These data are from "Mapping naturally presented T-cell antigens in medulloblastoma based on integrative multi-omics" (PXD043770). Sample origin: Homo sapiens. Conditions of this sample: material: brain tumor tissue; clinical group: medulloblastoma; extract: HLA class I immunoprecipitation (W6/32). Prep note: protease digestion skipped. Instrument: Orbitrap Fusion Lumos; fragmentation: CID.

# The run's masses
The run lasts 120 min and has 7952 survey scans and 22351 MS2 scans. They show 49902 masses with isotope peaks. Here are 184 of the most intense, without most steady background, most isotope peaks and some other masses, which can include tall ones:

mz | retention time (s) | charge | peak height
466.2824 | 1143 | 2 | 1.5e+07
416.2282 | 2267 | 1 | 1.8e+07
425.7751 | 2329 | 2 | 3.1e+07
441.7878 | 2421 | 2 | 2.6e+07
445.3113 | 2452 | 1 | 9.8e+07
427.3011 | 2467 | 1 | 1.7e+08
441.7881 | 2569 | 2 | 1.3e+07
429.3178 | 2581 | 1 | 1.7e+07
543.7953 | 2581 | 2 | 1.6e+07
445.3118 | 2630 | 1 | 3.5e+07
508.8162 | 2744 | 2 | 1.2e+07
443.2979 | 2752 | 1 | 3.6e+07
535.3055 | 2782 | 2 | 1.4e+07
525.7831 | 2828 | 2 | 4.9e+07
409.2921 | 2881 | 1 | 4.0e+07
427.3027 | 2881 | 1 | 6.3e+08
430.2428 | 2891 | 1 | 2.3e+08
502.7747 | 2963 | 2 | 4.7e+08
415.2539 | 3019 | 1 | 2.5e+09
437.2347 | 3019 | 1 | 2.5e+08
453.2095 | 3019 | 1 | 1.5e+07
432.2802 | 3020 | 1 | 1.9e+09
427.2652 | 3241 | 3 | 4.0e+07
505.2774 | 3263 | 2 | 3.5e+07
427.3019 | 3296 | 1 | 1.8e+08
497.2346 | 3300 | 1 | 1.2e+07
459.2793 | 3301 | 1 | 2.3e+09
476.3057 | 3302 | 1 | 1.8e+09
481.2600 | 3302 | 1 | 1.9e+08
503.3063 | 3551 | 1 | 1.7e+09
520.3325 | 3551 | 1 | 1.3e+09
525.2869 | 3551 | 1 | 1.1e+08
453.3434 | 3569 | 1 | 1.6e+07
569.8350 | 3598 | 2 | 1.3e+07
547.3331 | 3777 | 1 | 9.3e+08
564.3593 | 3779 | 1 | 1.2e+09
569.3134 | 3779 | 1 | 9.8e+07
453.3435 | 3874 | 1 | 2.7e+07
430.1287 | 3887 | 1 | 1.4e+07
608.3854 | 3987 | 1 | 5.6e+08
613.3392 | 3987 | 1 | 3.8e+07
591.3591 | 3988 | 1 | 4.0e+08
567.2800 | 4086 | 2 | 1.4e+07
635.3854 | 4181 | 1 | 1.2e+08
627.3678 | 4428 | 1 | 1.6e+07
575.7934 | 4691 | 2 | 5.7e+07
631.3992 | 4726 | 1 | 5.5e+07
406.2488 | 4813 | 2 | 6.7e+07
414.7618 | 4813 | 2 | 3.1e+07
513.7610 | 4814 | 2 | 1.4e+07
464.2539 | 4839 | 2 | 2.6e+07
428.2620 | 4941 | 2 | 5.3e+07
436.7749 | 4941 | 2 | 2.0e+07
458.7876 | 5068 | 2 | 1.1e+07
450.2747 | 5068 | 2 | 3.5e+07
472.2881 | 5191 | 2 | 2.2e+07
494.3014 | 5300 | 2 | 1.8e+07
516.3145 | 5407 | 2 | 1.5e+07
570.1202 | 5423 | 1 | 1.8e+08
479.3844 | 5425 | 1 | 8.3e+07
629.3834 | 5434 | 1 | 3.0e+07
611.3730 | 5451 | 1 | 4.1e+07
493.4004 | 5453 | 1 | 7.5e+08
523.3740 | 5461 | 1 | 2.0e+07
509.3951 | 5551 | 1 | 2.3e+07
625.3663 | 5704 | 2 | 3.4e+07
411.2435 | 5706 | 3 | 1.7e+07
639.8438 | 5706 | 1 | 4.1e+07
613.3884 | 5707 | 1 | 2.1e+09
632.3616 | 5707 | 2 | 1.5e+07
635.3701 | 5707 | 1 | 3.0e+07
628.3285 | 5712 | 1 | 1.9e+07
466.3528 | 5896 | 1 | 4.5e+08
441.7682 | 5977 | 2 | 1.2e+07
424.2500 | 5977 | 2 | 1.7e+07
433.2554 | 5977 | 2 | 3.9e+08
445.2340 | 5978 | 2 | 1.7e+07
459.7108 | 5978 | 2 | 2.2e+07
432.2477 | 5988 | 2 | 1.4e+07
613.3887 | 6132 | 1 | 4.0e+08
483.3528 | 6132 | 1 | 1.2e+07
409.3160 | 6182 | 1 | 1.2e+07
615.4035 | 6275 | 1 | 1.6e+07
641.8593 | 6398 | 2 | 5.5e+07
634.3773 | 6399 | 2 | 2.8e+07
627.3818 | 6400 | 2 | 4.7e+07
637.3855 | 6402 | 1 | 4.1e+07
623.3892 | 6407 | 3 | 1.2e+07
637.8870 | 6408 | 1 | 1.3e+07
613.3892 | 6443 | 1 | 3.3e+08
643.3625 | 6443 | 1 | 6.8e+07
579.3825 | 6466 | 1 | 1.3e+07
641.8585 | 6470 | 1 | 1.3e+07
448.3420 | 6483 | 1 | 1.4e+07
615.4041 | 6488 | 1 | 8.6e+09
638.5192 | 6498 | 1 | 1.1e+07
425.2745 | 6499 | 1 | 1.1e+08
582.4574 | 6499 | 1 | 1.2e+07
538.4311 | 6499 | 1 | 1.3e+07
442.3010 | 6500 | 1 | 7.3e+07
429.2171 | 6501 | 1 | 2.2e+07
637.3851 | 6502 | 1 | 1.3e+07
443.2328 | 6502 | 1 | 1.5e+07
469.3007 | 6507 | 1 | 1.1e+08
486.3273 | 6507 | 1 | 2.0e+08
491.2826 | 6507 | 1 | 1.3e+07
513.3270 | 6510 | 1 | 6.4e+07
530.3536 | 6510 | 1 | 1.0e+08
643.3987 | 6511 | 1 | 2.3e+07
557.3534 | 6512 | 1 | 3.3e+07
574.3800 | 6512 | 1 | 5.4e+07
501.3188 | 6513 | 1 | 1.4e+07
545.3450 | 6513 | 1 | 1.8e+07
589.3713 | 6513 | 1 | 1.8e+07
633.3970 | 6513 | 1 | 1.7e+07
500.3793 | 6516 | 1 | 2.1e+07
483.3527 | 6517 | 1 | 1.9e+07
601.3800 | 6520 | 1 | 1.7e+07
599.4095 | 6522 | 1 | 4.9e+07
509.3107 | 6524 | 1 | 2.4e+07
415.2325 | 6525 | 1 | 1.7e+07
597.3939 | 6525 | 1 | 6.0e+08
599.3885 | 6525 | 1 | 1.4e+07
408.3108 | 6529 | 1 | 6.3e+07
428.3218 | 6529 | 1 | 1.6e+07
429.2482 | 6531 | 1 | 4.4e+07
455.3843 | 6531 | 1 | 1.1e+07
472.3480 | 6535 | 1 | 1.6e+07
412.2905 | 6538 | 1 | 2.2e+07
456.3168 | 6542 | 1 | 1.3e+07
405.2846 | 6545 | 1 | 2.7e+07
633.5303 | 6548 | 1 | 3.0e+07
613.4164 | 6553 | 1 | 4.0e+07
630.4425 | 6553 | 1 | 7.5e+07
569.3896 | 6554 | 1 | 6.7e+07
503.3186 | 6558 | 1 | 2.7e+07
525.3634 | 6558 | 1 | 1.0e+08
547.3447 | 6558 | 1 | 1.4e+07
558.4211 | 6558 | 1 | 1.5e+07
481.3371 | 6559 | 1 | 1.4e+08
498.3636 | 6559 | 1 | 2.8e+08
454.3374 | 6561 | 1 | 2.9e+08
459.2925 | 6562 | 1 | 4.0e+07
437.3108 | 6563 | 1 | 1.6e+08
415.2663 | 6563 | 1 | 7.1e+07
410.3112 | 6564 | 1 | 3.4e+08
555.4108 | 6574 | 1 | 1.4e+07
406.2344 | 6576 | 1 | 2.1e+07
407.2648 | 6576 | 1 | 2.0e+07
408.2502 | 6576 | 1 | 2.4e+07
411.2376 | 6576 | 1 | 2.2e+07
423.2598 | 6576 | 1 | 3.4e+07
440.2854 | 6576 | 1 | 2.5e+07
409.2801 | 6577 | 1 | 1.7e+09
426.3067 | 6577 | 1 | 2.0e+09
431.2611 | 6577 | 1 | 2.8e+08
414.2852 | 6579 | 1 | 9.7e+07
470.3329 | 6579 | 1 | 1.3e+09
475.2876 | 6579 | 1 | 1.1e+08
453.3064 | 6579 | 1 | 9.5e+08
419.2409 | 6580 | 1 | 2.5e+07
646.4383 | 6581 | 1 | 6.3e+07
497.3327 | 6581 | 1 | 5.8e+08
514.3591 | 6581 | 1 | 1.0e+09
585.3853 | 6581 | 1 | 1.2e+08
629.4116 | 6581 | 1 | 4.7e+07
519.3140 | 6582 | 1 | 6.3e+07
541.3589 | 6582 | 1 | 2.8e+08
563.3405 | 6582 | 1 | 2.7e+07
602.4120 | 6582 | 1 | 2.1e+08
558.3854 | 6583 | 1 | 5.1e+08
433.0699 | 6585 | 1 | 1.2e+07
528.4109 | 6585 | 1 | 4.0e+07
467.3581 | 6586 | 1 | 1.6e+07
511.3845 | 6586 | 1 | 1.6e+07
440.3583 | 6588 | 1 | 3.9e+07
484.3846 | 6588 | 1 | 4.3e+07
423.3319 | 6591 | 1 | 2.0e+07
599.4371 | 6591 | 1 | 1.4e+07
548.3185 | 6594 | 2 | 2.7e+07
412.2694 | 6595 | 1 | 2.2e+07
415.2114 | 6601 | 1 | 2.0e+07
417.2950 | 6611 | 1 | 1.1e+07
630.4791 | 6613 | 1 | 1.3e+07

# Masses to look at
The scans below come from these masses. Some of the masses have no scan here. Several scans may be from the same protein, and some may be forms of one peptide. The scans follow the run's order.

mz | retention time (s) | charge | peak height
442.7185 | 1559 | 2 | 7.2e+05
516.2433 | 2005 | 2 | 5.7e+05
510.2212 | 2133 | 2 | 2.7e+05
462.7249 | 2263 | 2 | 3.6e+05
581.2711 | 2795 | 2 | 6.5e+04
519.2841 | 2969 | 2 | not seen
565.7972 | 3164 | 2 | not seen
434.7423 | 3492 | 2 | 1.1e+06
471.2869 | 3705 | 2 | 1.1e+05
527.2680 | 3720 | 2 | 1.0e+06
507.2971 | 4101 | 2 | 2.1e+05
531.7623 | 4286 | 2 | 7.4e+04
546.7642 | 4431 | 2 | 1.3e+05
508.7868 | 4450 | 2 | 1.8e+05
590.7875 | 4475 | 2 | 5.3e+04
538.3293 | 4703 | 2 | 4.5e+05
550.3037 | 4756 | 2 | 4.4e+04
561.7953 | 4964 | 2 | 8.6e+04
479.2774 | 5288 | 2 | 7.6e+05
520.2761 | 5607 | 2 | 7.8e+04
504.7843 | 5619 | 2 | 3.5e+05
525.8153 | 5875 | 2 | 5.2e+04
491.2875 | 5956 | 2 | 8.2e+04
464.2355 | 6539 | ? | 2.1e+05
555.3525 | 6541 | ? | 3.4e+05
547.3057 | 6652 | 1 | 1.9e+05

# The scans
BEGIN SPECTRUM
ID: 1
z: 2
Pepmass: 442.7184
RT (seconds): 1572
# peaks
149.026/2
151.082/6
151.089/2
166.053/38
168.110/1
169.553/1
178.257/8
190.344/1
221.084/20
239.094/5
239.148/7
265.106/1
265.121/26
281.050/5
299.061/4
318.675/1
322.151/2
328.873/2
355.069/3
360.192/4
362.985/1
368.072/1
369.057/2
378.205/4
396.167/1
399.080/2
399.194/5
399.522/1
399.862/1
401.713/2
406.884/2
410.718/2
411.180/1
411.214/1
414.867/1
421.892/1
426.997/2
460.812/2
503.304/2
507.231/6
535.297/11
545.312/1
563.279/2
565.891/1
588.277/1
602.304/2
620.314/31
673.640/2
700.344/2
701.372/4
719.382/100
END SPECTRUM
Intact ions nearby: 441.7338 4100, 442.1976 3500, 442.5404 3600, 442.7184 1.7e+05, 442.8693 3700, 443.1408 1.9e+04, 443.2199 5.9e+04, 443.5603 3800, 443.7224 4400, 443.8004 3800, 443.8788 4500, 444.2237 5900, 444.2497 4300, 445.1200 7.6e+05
Fragment ions:
ion	m/z
y1	166.053
y2	265.121
y3	378.205
y6	563.279
y7	700.344
b3	322.151
b6	507.231
b7	620.314
b8	719.382
b8 2+	360.192
b7-H2O	602.304
b8-H2O	701.372
precursor-CH4SO 2+	410.718
Proposed peptide: SPHGGALVM(ox)
Conf.: 0.99
From: Integrator complex subunit 1 (INTS1, Q8N201)

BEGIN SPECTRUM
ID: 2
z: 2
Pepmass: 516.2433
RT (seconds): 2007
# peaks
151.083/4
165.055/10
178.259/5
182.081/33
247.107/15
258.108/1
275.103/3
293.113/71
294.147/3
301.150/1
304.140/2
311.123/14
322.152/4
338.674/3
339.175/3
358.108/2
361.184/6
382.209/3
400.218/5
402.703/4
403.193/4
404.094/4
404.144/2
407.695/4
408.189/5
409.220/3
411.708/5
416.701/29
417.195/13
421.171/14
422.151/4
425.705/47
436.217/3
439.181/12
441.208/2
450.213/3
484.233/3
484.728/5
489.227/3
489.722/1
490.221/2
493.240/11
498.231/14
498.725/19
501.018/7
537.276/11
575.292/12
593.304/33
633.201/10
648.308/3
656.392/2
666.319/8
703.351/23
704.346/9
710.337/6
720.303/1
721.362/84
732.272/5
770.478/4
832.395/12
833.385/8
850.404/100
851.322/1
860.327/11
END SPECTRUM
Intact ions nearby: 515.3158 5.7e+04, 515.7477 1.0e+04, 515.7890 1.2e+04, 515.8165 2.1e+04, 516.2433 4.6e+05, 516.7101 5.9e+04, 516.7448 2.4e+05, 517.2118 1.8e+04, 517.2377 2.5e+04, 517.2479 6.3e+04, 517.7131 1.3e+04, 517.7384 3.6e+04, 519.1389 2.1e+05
Fragment ions:
ion	m/z
y1	182.081
y2	311.123
y3	439.181
y6	710.337
b3	322.152
b6	593.304
b7	721.362
b7 2+	361.184
b8	850.404
b8 2+	425.705
y2-H2O	293.113
y3-H2O	421.171
y3-NH3	422.151
b3-H2O	304.140
b6-H2O	575.292
b7-H2O	703.351
b8-H2O	832.395
b8-NH3	833.385
b8-H2O 2+	416.701
b8-NH3 2+	417.195
int QE	258.108
int TGIQ	400.218
int HTGI	409.220
Proposed peptide: SPHTGIQEY
Conf.: 0.99
From: Carboxypeptidase Q (CPQ, Q9Y646)

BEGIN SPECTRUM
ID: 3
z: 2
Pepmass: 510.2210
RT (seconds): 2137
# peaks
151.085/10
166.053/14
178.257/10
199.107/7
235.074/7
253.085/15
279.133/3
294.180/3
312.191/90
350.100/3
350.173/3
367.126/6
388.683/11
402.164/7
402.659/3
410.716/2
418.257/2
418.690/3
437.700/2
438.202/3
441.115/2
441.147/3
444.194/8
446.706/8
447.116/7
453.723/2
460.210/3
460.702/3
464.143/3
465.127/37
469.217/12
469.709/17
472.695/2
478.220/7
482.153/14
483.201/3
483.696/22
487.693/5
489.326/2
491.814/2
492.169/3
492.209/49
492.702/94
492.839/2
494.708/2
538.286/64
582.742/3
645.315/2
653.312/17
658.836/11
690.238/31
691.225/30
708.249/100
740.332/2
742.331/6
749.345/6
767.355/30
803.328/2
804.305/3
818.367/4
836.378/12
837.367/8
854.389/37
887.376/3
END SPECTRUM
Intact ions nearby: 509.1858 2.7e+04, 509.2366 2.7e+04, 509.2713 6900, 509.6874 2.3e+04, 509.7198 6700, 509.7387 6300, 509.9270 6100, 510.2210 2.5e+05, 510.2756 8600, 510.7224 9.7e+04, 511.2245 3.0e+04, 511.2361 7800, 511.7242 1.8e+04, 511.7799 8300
Fragment ions:
ion	m/z
y1	166.053
y2	253.085
y3	367.126
y4	482.153
y6	708.249
b2	199.107
b3	312.191
b5	538.286
b6	653.312
b7	767.355
b8	854.389
y2-H2O	235.074
y3-NH3	350.100
y4-H2O	464.143
y4-NH3	465.127
y6-H2O	690.238
y6-NH3	691.225
y7-H2O	803.328
y7-NH3	804.305
b3-H2O	294.180
b7-H2O	749.345
b8-H2O	836.378
b8-NH3	837.367
precursor-CH4SO 2+	478.220
Proposed peptide: TPLPEDNSM(ox)
Conf.: 0.99
From: DNA-dependent protein kinase catalytic subunit (PRKDC, P78527)

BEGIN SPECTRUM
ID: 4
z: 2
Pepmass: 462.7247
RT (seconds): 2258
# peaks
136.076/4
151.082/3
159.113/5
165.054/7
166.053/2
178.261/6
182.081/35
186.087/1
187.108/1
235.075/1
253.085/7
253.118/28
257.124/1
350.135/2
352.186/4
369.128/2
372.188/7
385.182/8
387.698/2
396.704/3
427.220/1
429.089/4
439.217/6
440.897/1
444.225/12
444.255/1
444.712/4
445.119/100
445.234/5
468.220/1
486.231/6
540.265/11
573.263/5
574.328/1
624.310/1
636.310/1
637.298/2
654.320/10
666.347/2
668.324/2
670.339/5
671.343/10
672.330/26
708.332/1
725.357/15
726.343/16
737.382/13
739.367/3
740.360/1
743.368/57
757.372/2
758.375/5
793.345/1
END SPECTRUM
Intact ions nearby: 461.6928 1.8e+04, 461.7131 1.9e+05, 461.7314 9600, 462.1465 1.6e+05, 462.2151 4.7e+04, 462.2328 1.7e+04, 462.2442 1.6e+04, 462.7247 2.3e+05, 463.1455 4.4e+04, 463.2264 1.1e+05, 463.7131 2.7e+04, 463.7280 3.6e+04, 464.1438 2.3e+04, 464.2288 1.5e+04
Fragment ions:
ion	m/z
y1	182.081
y2	253.118
y3	352.186
y4	439.217
y5	540.265
y6	668.324
y7	739.367
b2	186.087
b3	257.124
b4	385.182
b5	486.231
b6	573.263
b7	672.330
b8	743.368
b5-H2O	468.220
b7-H2O	654.320
b8-H2O	725.357
b8-NH3	726.343
int SV-CO	159.113
int SV	187.108
int AAQT	372.188
Imm-Y	136.076
Proposed peptide: NAAQTSVAY
Conf.: 0.99
From: Arginine--tRNA ligase, cytoplasmic (RARS1, P54136)

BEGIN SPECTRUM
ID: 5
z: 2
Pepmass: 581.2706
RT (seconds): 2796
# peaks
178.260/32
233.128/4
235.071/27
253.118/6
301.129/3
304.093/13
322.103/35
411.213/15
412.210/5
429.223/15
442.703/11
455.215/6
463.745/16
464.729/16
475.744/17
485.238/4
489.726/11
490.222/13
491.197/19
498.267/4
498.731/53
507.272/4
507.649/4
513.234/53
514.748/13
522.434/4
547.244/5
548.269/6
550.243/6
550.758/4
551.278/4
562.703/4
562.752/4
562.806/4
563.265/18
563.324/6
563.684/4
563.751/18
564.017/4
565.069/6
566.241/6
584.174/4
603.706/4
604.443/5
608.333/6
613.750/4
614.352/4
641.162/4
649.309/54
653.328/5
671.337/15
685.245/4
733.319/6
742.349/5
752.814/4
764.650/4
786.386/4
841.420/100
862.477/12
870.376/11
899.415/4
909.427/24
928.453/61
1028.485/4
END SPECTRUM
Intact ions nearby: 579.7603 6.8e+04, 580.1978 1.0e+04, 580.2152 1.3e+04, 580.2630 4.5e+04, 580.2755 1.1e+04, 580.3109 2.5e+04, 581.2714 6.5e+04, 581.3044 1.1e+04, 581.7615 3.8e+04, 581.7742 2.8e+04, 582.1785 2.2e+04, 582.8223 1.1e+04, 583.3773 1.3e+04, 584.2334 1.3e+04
Fragment ions:
ion	m/z
y2	253.118
y4	513.234
y6	733.319
y7	870.376
b3	429.223
b5	649.309
b7	909.427
b7 2+	455.215
b8 2+	498.731
b3-H2O	411.213
b8-H2O 2+	489.726
b8-NH3 2+	490.222
Proposed peptide: KYHGYPYSF
Conf.: 0.99
From: Dolichyl-diphosphooligosaccharide--protein glycosyltransferase subunit MAGT1 (MAGT1, Q9H0U3)

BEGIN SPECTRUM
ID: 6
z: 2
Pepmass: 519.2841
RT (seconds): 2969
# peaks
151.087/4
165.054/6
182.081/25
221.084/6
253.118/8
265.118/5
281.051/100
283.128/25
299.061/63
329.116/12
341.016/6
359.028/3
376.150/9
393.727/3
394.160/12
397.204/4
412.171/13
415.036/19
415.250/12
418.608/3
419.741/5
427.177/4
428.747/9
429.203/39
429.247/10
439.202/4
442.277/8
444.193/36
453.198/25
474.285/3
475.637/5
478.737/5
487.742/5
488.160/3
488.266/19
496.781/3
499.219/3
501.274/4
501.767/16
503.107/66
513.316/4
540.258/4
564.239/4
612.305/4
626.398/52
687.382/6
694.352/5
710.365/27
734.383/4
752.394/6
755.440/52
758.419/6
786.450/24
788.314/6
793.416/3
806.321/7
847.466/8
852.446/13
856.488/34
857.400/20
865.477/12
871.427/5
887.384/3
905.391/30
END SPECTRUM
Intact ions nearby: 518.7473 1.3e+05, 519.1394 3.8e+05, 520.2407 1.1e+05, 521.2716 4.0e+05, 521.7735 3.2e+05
Fragment ions:
ion	m/z
y1	182.081
y2	283.128
y3	412.171
y6	752.394
y7	865.477
b4	442.277
b5	513.316
b6	626.398
b7	755.440
b8	856.488
b8 2+	428.747
y2-H2O	265.118
y3-H2O	394.160
y6-H2O	734.383
y7-H2O	847.466
b8-H2O 2+	419.741
b8 2+ isotope	429.247
Proposed peptide: TAIRALETY
Conf.: 0.99
From: RNA polymerase II elongation factor ELL2 (ELL2, O00472)

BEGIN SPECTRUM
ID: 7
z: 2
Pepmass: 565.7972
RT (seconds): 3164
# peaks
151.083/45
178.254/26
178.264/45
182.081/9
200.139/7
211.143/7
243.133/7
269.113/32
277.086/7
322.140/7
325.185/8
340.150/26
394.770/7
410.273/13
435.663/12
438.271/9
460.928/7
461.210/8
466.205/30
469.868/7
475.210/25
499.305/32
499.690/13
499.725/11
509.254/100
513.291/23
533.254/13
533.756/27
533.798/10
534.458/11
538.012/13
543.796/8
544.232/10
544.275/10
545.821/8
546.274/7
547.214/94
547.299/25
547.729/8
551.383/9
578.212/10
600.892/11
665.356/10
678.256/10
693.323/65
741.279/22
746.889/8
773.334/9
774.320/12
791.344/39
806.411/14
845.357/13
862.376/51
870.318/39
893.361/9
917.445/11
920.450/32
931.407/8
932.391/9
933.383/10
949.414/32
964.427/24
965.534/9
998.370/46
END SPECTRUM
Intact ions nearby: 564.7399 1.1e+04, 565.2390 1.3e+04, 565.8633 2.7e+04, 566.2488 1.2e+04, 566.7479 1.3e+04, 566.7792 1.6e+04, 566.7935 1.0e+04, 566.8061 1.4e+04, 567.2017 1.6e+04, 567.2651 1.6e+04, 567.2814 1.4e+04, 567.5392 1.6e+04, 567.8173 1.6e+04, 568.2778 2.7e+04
Fragment ions:
ion	m/z
y5	693.323
y6	806.411
y7	920.450
y8 2+	509.254
b2	211.143
b3	325.185
b4	438.271
b8	965.534
y4-H2O	546.274
a4	410.273
precursor-CH4SO 2+	533.798
Proposed peptide: LPNIEERIM(ox)
Conf.: 0.99
From: Collagen alpha-3(VI) chain (COL6A3, P12111)
Likely interfering peptide: M(ox)VSDEYEQL, charge 2, m/z 565.24; its peaks: b5 578.212, b6 741.279, b7 870.318, b8 998.370

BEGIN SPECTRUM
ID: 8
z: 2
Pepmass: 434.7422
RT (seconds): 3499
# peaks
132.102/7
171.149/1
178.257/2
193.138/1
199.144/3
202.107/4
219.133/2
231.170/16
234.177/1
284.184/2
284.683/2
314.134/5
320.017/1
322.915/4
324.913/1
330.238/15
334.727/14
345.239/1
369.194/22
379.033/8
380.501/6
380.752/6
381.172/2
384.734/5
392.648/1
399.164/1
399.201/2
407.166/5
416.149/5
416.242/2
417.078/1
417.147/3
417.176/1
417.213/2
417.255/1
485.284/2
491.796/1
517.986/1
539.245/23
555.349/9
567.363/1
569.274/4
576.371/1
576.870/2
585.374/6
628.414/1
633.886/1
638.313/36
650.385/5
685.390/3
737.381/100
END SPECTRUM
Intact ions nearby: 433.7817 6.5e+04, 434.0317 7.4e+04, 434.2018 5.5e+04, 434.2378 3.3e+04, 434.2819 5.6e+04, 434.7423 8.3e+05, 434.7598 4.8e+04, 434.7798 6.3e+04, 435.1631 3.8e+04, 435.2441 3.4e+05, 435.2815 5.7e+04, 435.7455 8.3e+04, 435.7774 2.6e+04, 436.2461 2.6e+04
Fragment ions:
ion	m/z
y1	132.102
y2	231.170
y3	330.238
y6	555.349
b3	314.134
b6	539.245
b7	638.313
b8	737.381
int VV-CO	171.149
int VV	199.144
Proposed peptide: SPEPGAVVL
Conf.: 0.99
From: PALM2-AKAP2 fusion protein (PALM2AKAP2, Q9Y2D5)

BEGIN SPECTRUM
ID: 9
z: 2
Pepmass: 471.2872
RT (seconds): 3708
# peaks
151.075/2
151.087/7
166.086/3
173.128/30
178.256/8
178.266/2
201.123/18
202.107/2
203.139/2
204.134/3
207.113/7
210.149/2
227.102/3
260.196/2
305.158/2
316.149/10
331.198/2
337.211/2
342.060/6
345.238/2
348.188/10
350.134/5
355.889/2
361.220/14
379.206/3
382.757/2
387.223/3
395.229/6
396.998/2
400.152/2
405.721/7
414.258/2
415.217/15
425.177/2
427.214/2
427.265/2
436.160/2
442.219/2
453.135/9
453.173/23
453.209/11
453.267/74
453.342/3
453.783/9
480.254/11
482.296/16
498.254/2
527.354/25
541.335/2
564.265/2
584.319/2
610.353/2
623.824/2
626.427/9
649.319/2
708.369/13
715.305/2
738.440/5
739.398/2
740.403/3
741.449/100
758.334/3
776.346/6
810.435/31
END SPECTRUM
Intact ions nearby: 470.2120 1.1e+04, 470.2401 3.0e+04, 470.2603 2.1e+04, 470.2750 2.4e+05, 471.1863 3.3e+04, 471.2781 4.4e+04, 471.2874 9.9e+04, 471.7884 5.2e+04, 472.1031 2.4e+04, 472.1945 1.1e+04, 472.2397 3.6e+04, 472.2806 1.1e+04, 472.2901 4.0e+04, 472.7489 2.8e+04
Fragment ions:
ion	m/z
y2	204.134
y5	527.354
y6	626.427
y7	741.449
b2	201.123
b3	316.149
b4	415.217
b7	738.440
a2	173.128
a4	387.223
Proposed peptide: SLDVPLIGK
Conf.: 0.99
From: Neuronal acetylcholine receptor subunit beta-4 (CHRNB4, P30926)
Likely interfering peptide: LPLASQEAL, charge 2, m/z 471.27; its peaks: y2 203.139, b5 482.296, b6 610.353, b7 739.398, b8 810.435

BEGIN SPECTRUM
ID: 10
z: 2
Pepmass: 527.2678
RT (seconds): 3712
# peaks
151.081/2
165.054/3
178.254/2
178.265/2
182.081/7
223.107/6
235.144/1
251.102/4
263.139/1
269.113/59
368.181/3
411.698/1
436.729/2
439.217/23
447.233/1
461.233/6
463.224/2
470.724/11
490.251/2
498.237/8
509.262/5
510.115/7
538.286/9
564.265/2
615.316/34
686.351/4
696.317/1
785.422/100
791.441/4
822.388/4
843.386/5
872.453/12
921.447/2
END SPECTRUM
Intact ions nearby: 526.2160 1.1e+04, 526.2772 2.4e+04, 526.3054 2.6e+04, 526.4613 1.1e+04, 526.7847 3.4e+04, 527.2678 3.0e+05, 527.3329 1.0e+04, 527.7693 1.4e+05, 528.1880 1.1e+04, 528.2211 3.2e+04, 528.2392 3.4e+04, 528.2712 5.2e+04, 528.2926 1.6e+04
Fragment ions:
ion	m/z
y1	182.081
y2	269.113
y3	368.181
y4	439.217
y5	538.286
b6	615.316
b7	686.351
b8	785.422
b9	872.453
y2-H2O	251.102
b5-H2O	498.237
Proposed peptide: APM(ox)SIVAVSY
Conf.: 0.99
From: fMet-Leu-Phe receptor (FPR1, P21462)

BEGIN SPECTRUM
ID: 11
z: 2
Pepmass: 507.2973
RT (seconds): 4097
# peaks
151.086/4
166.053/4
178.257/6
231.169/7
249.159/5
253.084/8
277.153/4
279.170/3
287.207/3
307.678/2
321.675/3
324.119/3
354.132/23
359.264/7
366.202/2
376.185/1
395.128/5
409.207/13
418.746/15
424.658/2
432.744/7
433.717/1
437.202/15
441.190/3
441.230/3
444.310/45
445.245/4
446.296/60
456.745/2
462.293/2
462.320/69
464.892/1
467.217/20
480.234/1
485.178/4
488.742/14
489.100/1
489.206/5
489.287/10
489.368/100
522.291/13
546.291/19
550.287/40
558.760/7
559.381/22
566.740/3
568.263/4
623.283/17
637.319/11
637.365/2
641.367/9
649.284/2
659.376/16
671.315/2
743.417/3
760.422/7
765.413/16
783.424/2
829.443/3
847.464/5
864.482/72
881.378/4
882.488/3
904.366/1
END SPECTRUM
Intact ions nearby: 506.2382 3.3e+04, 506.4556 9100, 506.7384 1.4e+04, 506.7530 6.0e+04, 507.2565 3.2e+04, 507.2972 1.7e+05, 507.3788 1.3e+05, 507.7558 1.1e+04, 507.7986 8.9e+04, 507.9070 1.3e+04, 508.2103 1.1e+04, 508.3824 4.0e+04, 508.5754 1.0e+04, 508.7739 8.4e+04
Fragment ions:
ion	m/z
y2	231.169
y3	359.264
y4	446.296
y5	559.381
b7	783.424
b8	882.488
b3-H2O	324.119
b4-H2O	437.202
b5-H2O	550.287
b6-H2O	637.319
b7-H2O	765.413
b8-H2O	864.482
b8-H2O 2+	432.744
Proposed peptide: EPDLISKVL
Conf.: 0.99
From: Integrator complex subunit 1 (INTS1, Q8N201)
Likely interfering peptide: SPFLTITSM(ox), charge 2, m/z 506.75; its peaks: y1 166.053, y2 253.084, y3 354.132, b4 445.245, y4 467.217, b5 546.291, y5 568.263, b6 659.376, b7 760.422

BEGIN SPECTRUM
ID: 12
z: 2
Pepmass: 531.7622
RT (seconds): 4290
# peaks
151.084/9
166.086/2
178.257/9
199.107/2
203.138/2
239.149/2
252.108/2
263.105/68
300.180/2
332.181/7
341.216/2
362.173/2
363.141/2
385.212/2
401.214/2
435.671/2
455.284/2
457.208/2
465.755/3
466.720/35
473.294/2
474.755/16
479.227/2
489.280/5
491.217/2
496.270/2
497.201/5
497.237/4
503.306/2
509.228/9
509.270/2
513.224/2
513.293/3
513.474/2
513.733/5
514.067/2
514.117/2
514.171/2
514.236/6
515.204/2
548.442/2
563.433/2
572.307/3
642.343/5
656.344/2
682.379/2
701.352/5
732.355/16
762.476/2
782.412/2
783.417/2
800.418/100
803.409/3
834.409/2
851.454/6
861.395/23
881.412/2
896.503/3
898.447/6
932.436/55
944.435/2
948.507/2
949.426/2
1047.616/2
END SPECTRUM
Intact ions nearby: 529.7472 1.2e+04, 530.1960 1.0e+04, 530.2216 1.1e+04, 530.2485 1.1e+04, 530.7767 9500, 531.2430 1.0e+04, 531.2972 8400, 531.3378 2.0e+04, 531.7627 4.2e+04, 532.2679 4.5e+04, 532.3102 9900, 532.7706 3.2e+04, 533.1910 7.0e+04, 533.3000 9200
Fragment ions:
ion	m/z
y2	263.105
y3	362.173
y4	491.217
b5	572.307
b6	701.352
b7	800.418
y2-CH4SO	199.107
y8-CH4SO	851.454
b7-H2O	782.412
Proposed peptide: FPVEVEVPM(ox)
Conf.: 0.90
From: DNA-dependent protein kinase catalytic subunit (PRKDC, P78527)
Likely interfering peptide: FPESSAIEAL, charge 2, m/z 532.27; its peaks: y2 203.138, y3 332.181, b7 732.355, b8 861.395, b9 932.436

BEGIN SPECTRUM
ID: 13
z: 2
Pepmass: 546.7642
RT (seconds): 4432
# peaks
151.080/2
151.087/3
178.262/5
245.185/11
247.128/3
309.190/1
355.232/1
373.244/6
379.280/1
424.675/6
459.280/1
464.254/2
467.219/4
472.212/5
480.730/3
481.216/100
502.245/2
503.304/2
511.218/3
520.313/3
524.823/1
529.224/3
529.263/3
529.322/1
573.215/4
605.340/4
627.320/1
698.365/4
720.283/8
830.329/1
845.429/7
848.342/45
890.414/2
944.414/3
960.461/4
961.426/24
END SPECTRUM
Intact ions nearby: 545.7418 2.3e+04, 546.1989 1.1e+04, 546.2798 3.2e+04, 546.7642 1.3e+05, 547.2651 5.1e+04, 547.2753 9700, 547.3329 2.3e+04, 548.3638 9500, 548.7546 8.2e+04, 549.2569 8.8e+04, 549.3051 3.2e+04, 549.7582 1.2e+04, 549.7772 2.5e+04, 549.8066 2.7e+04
Fragment ions:
ion	m/z
y2	245.185
y3	373.244
y4	520.313
b5	573.215
b6	720.283
b7	848.342
b8	961.426
y3-H2O	355.232
b7-H2O	830.329
Proposed peptide: QADEEFQIL
Conf.: 0.99
From: Dolichyl-diphosphooligosaccharide--protein glycosyltransferase subunit MAGT1 (MAGT1, Q9H0U3)

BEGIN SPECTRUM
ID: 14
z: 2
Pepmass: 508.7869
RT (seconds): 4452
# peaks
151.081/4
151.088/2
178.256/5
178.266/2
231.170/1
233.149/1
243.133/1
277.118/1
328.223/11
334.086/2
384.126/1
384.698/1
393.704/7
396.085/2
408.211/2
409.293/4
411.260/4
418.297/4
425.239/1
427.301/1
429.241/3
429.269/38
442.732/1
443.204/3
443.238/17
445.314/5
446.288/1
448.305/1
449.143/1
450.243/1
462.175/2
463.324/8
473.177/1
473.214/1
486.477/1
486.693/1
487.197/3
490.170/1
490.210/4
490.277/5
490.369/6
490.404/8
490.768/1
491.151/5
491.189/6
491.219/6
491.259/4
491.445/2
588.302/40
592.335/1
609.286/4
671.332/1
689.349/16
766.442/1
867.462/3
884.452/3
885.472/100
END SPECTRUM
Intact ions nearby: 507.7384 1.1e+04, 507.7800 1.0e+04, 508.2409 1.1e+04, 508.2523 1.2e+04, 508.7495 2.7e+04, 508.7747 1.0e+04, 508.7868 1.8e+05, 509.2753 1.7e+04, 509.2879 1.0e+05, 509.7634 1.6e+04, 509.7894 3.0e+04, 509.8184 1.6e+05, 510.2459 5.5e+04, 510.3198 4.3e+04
Fragment ions:
ion	m/z
y2	231.170
y3	328.223
y4	429.269
y5	592.335
b4	425.239
b5	588.302
b6	689.349
b8	885.472
y4-H2O	411.260
b6-H2O	671.332
b8-H2O	867.462
Proposed peptide: VPEVYTPVL
Conf.: 0.98
From: DNA-dependent protein kinase catalytic subunit (PRKDC, P78527)

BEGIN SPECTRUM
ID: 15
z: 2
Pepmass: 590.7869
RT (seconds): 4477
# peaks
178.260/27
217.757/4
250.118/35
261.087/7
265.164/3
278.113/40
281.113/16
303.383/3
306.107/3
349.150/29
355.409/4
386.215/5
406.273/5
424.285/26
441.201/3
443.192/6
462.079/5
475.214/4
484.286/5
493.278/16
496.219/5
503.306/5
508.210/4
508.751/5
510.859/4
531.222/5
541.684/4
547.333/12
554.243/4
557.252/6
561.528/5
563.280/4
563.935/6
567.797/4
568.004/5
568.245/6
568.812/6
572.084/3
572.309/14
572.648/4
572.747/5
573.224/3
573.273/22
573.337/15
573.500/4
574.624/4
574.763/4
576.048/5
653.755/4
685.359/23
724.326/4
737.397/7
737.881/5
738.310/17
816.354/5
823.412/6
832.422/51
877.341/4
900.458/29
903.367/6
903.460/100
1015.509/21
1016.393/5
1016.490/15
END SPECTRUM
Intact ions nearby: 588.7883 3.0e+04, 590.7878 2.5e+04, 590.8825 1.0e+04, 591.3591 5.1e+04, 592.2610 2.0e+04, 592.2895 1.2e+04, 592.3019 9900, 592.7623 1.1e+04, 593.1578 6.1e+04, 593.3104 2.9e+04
Fragment ions:
ion	m/z
y2	281.113
y5	685.359
y6	832.422
y7	903.460
b2	278.113
b3	349.150
b4	496.219
b6	737.397
b7	900.458
b2-NH3	261.087
a2	250.118
Proposed peptide: NYAFKIYDF
Conf.: 0.99
From: Calcium and integrin-binding family member 2 (CIB2, O75838)

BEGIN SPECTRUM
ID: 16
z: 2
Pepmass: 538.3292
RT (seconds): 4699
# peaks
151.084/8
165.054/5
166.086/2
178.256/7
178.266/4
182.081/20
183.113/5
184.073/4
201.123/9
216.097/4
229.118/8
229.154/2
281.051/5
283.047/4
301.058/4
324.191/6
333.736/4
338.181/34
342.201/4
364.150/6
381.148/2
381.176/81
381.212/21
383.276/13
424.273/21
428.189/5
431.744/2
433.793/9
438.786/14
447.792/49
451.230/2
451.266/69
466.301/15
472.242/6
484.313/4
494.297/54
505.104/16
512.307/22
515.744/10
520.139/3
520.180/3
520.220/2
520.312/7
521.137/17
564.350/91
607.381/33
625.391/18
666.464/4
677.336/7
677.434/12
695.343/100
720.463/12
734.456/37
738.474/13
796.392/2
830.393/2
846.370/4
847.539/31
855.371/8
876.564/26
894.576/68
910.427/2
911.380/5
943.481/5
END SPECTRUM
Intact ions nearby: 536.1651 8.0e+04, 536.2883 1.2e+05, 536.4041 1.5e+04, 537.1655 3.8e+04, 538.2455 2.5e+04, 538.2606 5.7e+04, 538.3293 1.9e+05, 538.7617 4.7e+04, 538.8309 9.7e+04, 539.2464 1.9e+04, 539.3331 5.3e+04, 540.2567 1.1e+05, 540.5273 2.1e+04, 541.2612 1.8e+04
Fragment ions:
ion	m/z
y1	182.081
y2	338.181
y3	451.266
y4	564.350
y5	677.434
y6	734.456
y7	847.539
y7 2+	424.273
b2	229.118
b3	342.201
b5	512.307
b6	625.391
b7	738.474
b8	894.576
b8 2+	447.792
b3-H2O	324.191
b4-H2O	381.212
b5-H2O	494.297
b6-H2O	607.381
b7-H2O	720.463
b8-H2O	876.564
b8-H2O 2+	438.786
a2	201.123
a5	484.313
int ILR	383.276
Proposed peptide: EVLGLILRY
Conf.: 0.99
From: DNA-dependent protein kinase catalytic subunit (PRKDC, P78527)
Likely interfering peptide: M(ox)YTLGITNF, charge 2, m/z 538.26; its peaks: y1 166.086, y3 381.176, b6 695.343, b7 796.392, b8 910.427

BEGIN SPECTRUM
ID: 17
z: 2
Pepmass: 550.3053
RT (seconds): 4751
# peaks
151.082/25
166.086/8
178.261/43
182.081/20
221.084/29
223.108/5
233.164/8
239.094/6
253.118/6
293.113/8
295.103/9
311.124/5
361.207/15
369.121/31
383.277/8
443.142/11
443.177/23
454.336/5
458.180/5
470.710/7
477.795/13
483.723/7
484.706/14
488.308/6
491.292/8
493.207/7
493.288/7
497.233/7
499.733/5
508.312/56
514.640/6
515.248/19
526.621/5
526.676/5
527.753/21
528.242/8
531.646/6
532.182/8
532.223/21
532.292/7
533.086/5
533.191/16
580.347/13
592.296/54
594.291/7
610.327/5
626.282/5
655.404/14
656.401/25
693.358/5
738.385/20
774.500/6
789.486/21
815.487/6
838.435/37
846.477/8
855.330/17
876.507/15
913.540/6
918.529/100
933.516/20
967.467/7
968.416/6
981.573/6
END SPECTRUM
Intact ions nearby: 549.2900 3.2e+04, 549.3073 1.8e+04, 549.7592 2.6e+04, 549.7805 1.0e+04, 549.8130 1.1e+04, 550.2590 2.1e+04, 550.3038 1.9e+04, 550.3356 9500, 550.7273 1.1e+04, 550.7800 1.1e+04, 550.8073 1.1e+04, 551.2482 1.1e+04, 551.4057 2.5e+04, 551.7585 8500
Fragment ions:
ion	m/z
y1	182.081
y2	311.124
y5	592.296
b5	508.312
b8	789.486
b9	918.529
y2-H2O	293.113
Proposed peptide: LPLPSPALEY
Conf.: 0.90
From: Interferon regulatory factor 2-binding protein 1 (IRF2BP1, Q8IU81)

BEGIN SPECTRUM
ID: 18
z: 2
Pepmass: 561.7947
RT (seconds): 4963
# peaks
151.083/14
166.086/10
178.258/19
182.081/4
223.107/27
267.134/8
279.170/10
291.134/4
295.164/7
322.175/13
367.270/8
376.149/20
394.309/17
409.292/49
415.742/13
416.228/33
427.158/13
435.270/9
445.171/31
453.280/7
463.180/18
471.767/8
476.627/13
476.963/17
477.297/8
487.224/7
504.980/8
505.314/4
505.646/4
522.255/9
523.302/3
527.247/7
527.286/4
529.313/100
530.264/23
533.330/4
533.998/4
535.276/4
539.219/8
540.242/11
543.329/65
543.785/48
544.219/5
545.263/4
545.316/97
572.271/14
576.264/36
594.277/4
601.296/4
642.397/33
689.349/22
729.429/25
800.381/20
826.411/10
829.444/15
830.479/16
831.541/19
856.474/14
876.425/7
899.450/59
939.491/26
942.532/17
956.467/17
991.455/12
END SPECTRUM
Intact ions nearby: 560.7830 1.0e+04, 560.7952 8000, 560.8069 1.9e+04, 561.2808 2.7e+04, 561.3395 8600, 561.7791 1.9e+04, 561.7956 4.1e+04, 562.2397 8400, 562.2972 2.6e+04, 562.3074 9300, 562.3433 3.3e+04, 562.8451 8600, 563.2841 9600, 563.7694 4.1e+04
Fragment ions:
ion	m/z
y1	166.086
y2	279.170
y3	416.228
y4	529.313
y5	642.397
y6	729.429
y7	830.479
y7 2+	415.742
b5	594.277
b3-H2O	376.149
b4-H2O	463.180
b5-H2O	576.264
b6-H2O	689.349
b7-H2O	826.411
b8-H2O	939.491
Proposed peptide: EYTSILHLF
Conf.: 0.99
From: Leucine-rich repeats and immunoglobulin-like domains protein 2 (LRIG2, O94898)
Likely interfering peptide: VPYPDDLVGF, charge 2, m/z 561.28; its peaks: y2 223.107, y3 322.175, b5 572.271, b7 800.381, b8 899.450, b9 956.467

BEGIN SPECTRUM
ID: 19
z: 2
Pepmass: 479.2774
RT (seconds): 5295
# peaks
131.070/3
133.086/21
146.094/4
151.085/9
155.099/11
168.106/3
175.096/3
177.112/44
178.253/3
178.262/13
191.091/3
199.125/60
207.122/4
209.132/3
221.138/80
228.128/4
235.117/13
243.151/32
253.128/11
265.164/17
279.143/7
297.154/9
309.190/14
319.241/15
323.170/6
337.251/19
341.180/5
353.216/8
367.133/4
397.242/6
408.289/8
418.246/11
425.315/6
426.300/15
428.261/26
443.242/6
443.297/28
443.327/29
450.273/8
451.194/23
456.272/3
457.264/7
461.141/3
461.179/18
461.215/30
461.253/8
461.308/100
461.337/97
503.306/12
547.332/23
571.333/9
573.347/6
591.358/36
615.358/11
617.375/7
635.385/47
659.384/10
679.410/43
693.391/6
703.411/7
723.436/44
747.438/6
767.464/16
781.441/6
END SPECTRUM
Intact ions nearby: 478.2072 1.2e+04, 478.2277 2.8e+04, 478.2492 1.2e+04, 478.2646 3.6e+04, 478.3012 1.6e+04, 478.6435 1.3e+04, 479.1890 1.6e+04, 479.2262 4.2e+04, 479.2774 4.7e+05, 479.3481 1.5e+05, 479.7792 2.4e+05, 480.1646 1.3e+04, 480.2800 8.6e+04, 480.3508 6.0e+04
Fragment ions: nothing assigned
Proposed peptide: unknown

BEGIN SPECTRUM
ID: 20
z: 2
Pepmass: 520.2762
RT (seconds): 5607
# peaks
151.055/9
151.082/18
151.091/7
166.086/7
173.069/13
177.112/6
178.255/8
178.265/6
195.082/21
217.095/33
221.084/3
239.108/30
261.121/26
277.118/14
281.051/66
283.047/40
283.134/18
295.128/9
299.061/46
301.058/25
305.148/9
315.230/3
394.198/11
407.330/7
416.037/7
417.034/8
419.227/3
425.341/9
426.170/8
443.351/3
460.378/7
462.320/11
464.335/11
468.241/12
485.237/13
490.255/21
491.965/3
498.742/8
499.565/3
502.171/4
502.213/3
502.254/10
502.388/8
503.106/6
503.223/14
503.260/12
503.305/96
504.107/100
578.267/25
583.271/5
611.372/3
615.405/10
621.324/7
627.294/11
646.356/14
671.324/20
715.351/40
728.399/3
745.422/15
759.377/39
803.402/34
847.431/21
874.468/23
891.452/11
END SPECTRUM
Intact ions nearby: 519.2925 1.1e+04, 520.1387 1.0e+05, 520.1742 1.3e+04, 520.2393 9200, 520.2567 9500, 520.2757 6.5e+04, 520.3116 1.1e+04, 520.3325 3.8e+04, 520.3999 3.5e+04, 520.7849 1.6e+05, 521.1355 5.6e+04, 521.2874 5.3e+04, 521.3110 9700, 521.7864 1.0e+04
Fragment ions:
ion	m/z
y1	166.086
y2	295.128
y3	394.198
y5	621.324
b4	419.227
b6	646.356
b7	745.422
b8	874.468
y2-H2O	277.118
b7-NH3	728.399
Proposed peptide: SAFINLVEF
Conf.: 0.90
From: DNA-dependent protein kinase catalytic subunit (PRKDC, P78527)

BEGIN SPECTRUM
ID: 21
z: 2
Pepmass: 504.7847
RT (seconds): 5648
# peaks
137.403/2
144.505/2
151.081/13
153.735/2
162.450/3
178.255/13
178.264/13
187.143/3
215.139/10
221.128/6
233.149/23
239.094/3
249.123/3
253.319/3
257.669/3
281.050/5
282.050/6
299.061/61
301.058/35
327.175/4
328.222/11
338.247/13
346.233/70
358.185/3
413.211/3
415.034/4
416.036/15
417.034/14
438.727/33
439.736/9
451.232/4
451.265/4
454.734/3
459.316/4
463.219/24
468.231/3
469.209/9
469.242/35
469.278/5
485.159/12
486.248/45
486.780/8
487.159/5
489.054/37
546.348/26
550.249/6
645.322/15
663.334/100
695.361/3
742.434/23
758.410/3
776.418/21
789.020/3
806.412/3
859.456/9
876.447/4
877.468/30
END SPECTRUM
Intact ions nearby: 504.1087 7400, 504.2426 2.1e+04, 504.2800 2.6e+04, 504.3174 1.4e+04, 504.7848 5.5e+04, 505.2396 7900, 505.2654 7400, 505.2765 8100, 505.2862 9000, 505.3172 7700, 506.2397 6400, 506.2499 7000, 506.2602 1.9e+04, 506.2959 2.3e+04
Fragment ions:
ion	m/z
y2	233.149
y3	346.233
y4	459.316
y5	546.348
b2	249.123
b4	463.219
b5	550.249
b6	663.334
b7	776.418
b8	877.468
y2-H2O	215.139
y3-H2O	328.222
y7-H2O	742.434
b6-H2O	645.322
b7-H2O	758.410
b8-H2O	859.456
a2	221.128
Proposed peptide: TFDVSILTI
Conf.: 0.50
Other possibilities: TFDVSLLTI 0.50
Mass alone cannot separate the I and L versions.
From: Heat shock cognate 71 kDa protein (HSPA8, P11142) (or a close relative)

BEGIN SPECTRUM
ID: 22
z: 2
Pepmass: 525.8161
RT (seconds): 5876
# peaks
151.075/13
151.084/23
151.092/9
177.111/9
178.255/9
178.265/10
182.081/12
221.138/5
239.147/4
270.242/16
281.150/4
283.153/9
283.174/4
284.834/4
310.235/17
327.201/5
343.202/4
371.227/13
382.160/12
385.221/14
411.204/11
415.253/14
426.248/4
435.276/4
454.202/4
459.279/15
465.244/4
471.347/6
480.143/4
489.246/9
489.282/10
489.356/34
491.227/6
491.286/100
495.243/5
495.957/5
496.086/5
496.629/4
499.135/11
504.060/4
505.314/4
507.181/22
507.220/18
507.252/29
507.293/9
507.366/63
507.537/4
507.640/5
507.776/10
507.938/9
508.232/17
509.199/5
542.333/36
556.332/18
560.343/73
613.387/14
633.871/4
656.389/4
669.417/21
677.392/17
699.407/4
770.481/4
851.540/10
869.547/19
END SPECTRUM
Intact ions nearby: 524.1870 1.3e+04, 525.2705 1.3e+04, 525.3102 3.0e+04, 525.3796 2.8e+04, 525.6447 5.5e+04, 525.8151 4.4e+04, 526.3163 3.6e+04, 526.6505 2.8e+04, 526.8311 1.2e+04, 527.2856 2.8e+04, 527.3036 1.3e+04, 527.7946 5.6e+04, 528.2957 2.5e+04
Fragment ions:
ion	m/z
y1	182.081
y2	281.150
y4	491.286
y6	677.392
b5	560.343
b7	770.481
b8	869.547
b5-H2O	542.333
b8-H2O	851.540
Proposed peptide: LIFSVPIVY
Conf.: 0.98
From: Reticulon-3 (RTN3, O95197)

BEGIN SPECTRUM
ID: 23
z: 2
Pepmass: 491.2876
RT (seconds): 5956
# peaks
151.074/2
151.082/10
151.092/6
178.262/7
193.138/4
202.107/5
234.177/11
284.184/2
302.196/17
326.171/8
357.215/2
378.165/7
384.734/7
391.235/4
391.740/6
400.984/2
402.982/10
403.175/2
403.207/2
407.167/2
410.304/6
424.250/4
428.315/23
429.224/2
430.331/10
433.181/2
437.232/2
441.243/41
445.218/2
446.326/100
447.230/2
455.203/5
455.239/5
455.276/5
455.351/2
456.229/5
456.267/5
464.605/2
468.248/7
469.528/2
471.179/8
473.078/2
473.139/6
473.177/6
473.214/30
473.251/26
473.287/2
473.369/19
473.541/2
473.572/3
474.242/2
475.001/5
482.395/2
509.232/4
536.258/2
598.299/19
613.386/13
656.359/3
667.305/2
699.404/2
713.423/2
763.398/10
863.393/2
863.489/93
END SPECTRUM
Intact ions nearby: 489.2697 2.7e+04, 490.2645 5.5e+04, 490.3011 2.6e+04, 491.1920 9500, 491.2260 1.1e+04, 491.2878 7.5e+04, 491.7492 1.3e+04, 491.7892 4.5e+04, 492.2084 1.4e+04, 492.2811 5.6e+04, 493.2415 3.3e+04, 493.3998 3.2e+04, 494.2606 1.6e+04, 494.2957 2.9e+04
Fragment ions: nothing assigned
Proposed peptide: none found

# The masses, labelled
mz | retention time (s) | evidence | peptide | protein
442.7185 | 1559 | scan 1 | SPHGGALVM(ox) | INTS1
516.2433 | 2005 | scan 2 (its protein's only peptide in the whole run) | SPHTGIQEY | CPQ (rests on one peptide)
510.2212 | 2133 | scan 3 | TPLPEDNSM(ox) | PRKDC
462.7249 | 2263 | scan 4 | NAAQTSVAY | RARS1
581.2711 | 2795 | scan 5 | KYHGYPYSF | MAGT1
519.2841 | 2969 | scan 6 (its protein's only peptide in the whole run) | TAIRALETY | ELL2 (rests on one peptide)
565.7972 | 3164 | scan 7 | LPNIEERIM(ox) | COL6A3
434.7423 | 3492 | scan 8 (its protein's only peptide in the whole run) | SPEPGAVVL | PALM2AKAP2 (rests on one peptide)
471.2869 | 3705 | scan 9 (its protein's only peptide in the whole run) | SLDVPLIGK | CHRNB4 (rests on one peptide)
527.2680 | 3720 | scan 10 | APM(ox)SIVAVSY | FPR1
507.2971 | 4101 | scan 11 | EPDLISKVL | INTS1
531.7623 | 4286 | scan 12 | FPVEVEVPM(ox) | PRKDC
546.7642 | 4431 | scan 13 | QADEEFQIL | MAGT1
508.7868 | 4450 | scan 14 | VPEVYTPVL | PRKDC
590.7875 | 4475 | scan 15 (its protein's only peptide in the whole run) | NYAFKIYDF | CIB2 (rests on one peptide)
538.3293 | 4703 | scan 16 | EVLGLILRY | PRKDC
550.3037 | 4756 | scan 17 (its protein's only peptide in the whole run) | LPLPSPALEY | IRF2BP1 (rests on one peptide)
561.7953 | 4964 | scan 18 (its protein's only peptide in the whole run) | EYTSILHLF | LRIG2 (rests on one peptide)
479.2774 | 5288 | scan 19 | not assigned | -
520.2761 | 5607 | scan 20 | SAFINLVEF | PRKDC
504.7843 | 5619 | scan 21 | TFDVSILTI (I or L uncertain) | HSPA8 (or a close relative)
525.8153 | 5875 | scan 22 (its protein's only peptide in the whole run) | LIFSVPIVY | RTN3 (rests on one peptide)
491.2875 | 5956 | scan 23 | not assigned | -
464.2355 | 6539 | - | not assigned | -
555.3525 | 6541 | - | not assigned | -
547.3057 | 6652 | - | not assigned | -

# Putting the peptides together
- Scans 1 and 11: 2 peptides of Integrator complex subunit 1 (INTS1, Q8N201). These scans cover residues 1415-1423 and 1537-1545 of its 2190 residues.
- Scans 3, 12, 14, 16 and 20: 5 peptides of DNA-dependent protein kinase catalytic subunit (PRKDC, P78527). These scans cover residues 427-435, 621-629, 1990-1998, 2321-2329 and 3198-3206 of its 4128 residues.
- Scans 5 and 13: 2 peptides of Dolichyl-diphosphooligosaccharide--protein glycosyltransferase subunit MAGT1 (MAGT1, Q9H0U3). These scans cover residues 92-100 and 324-332 of its 335 residues.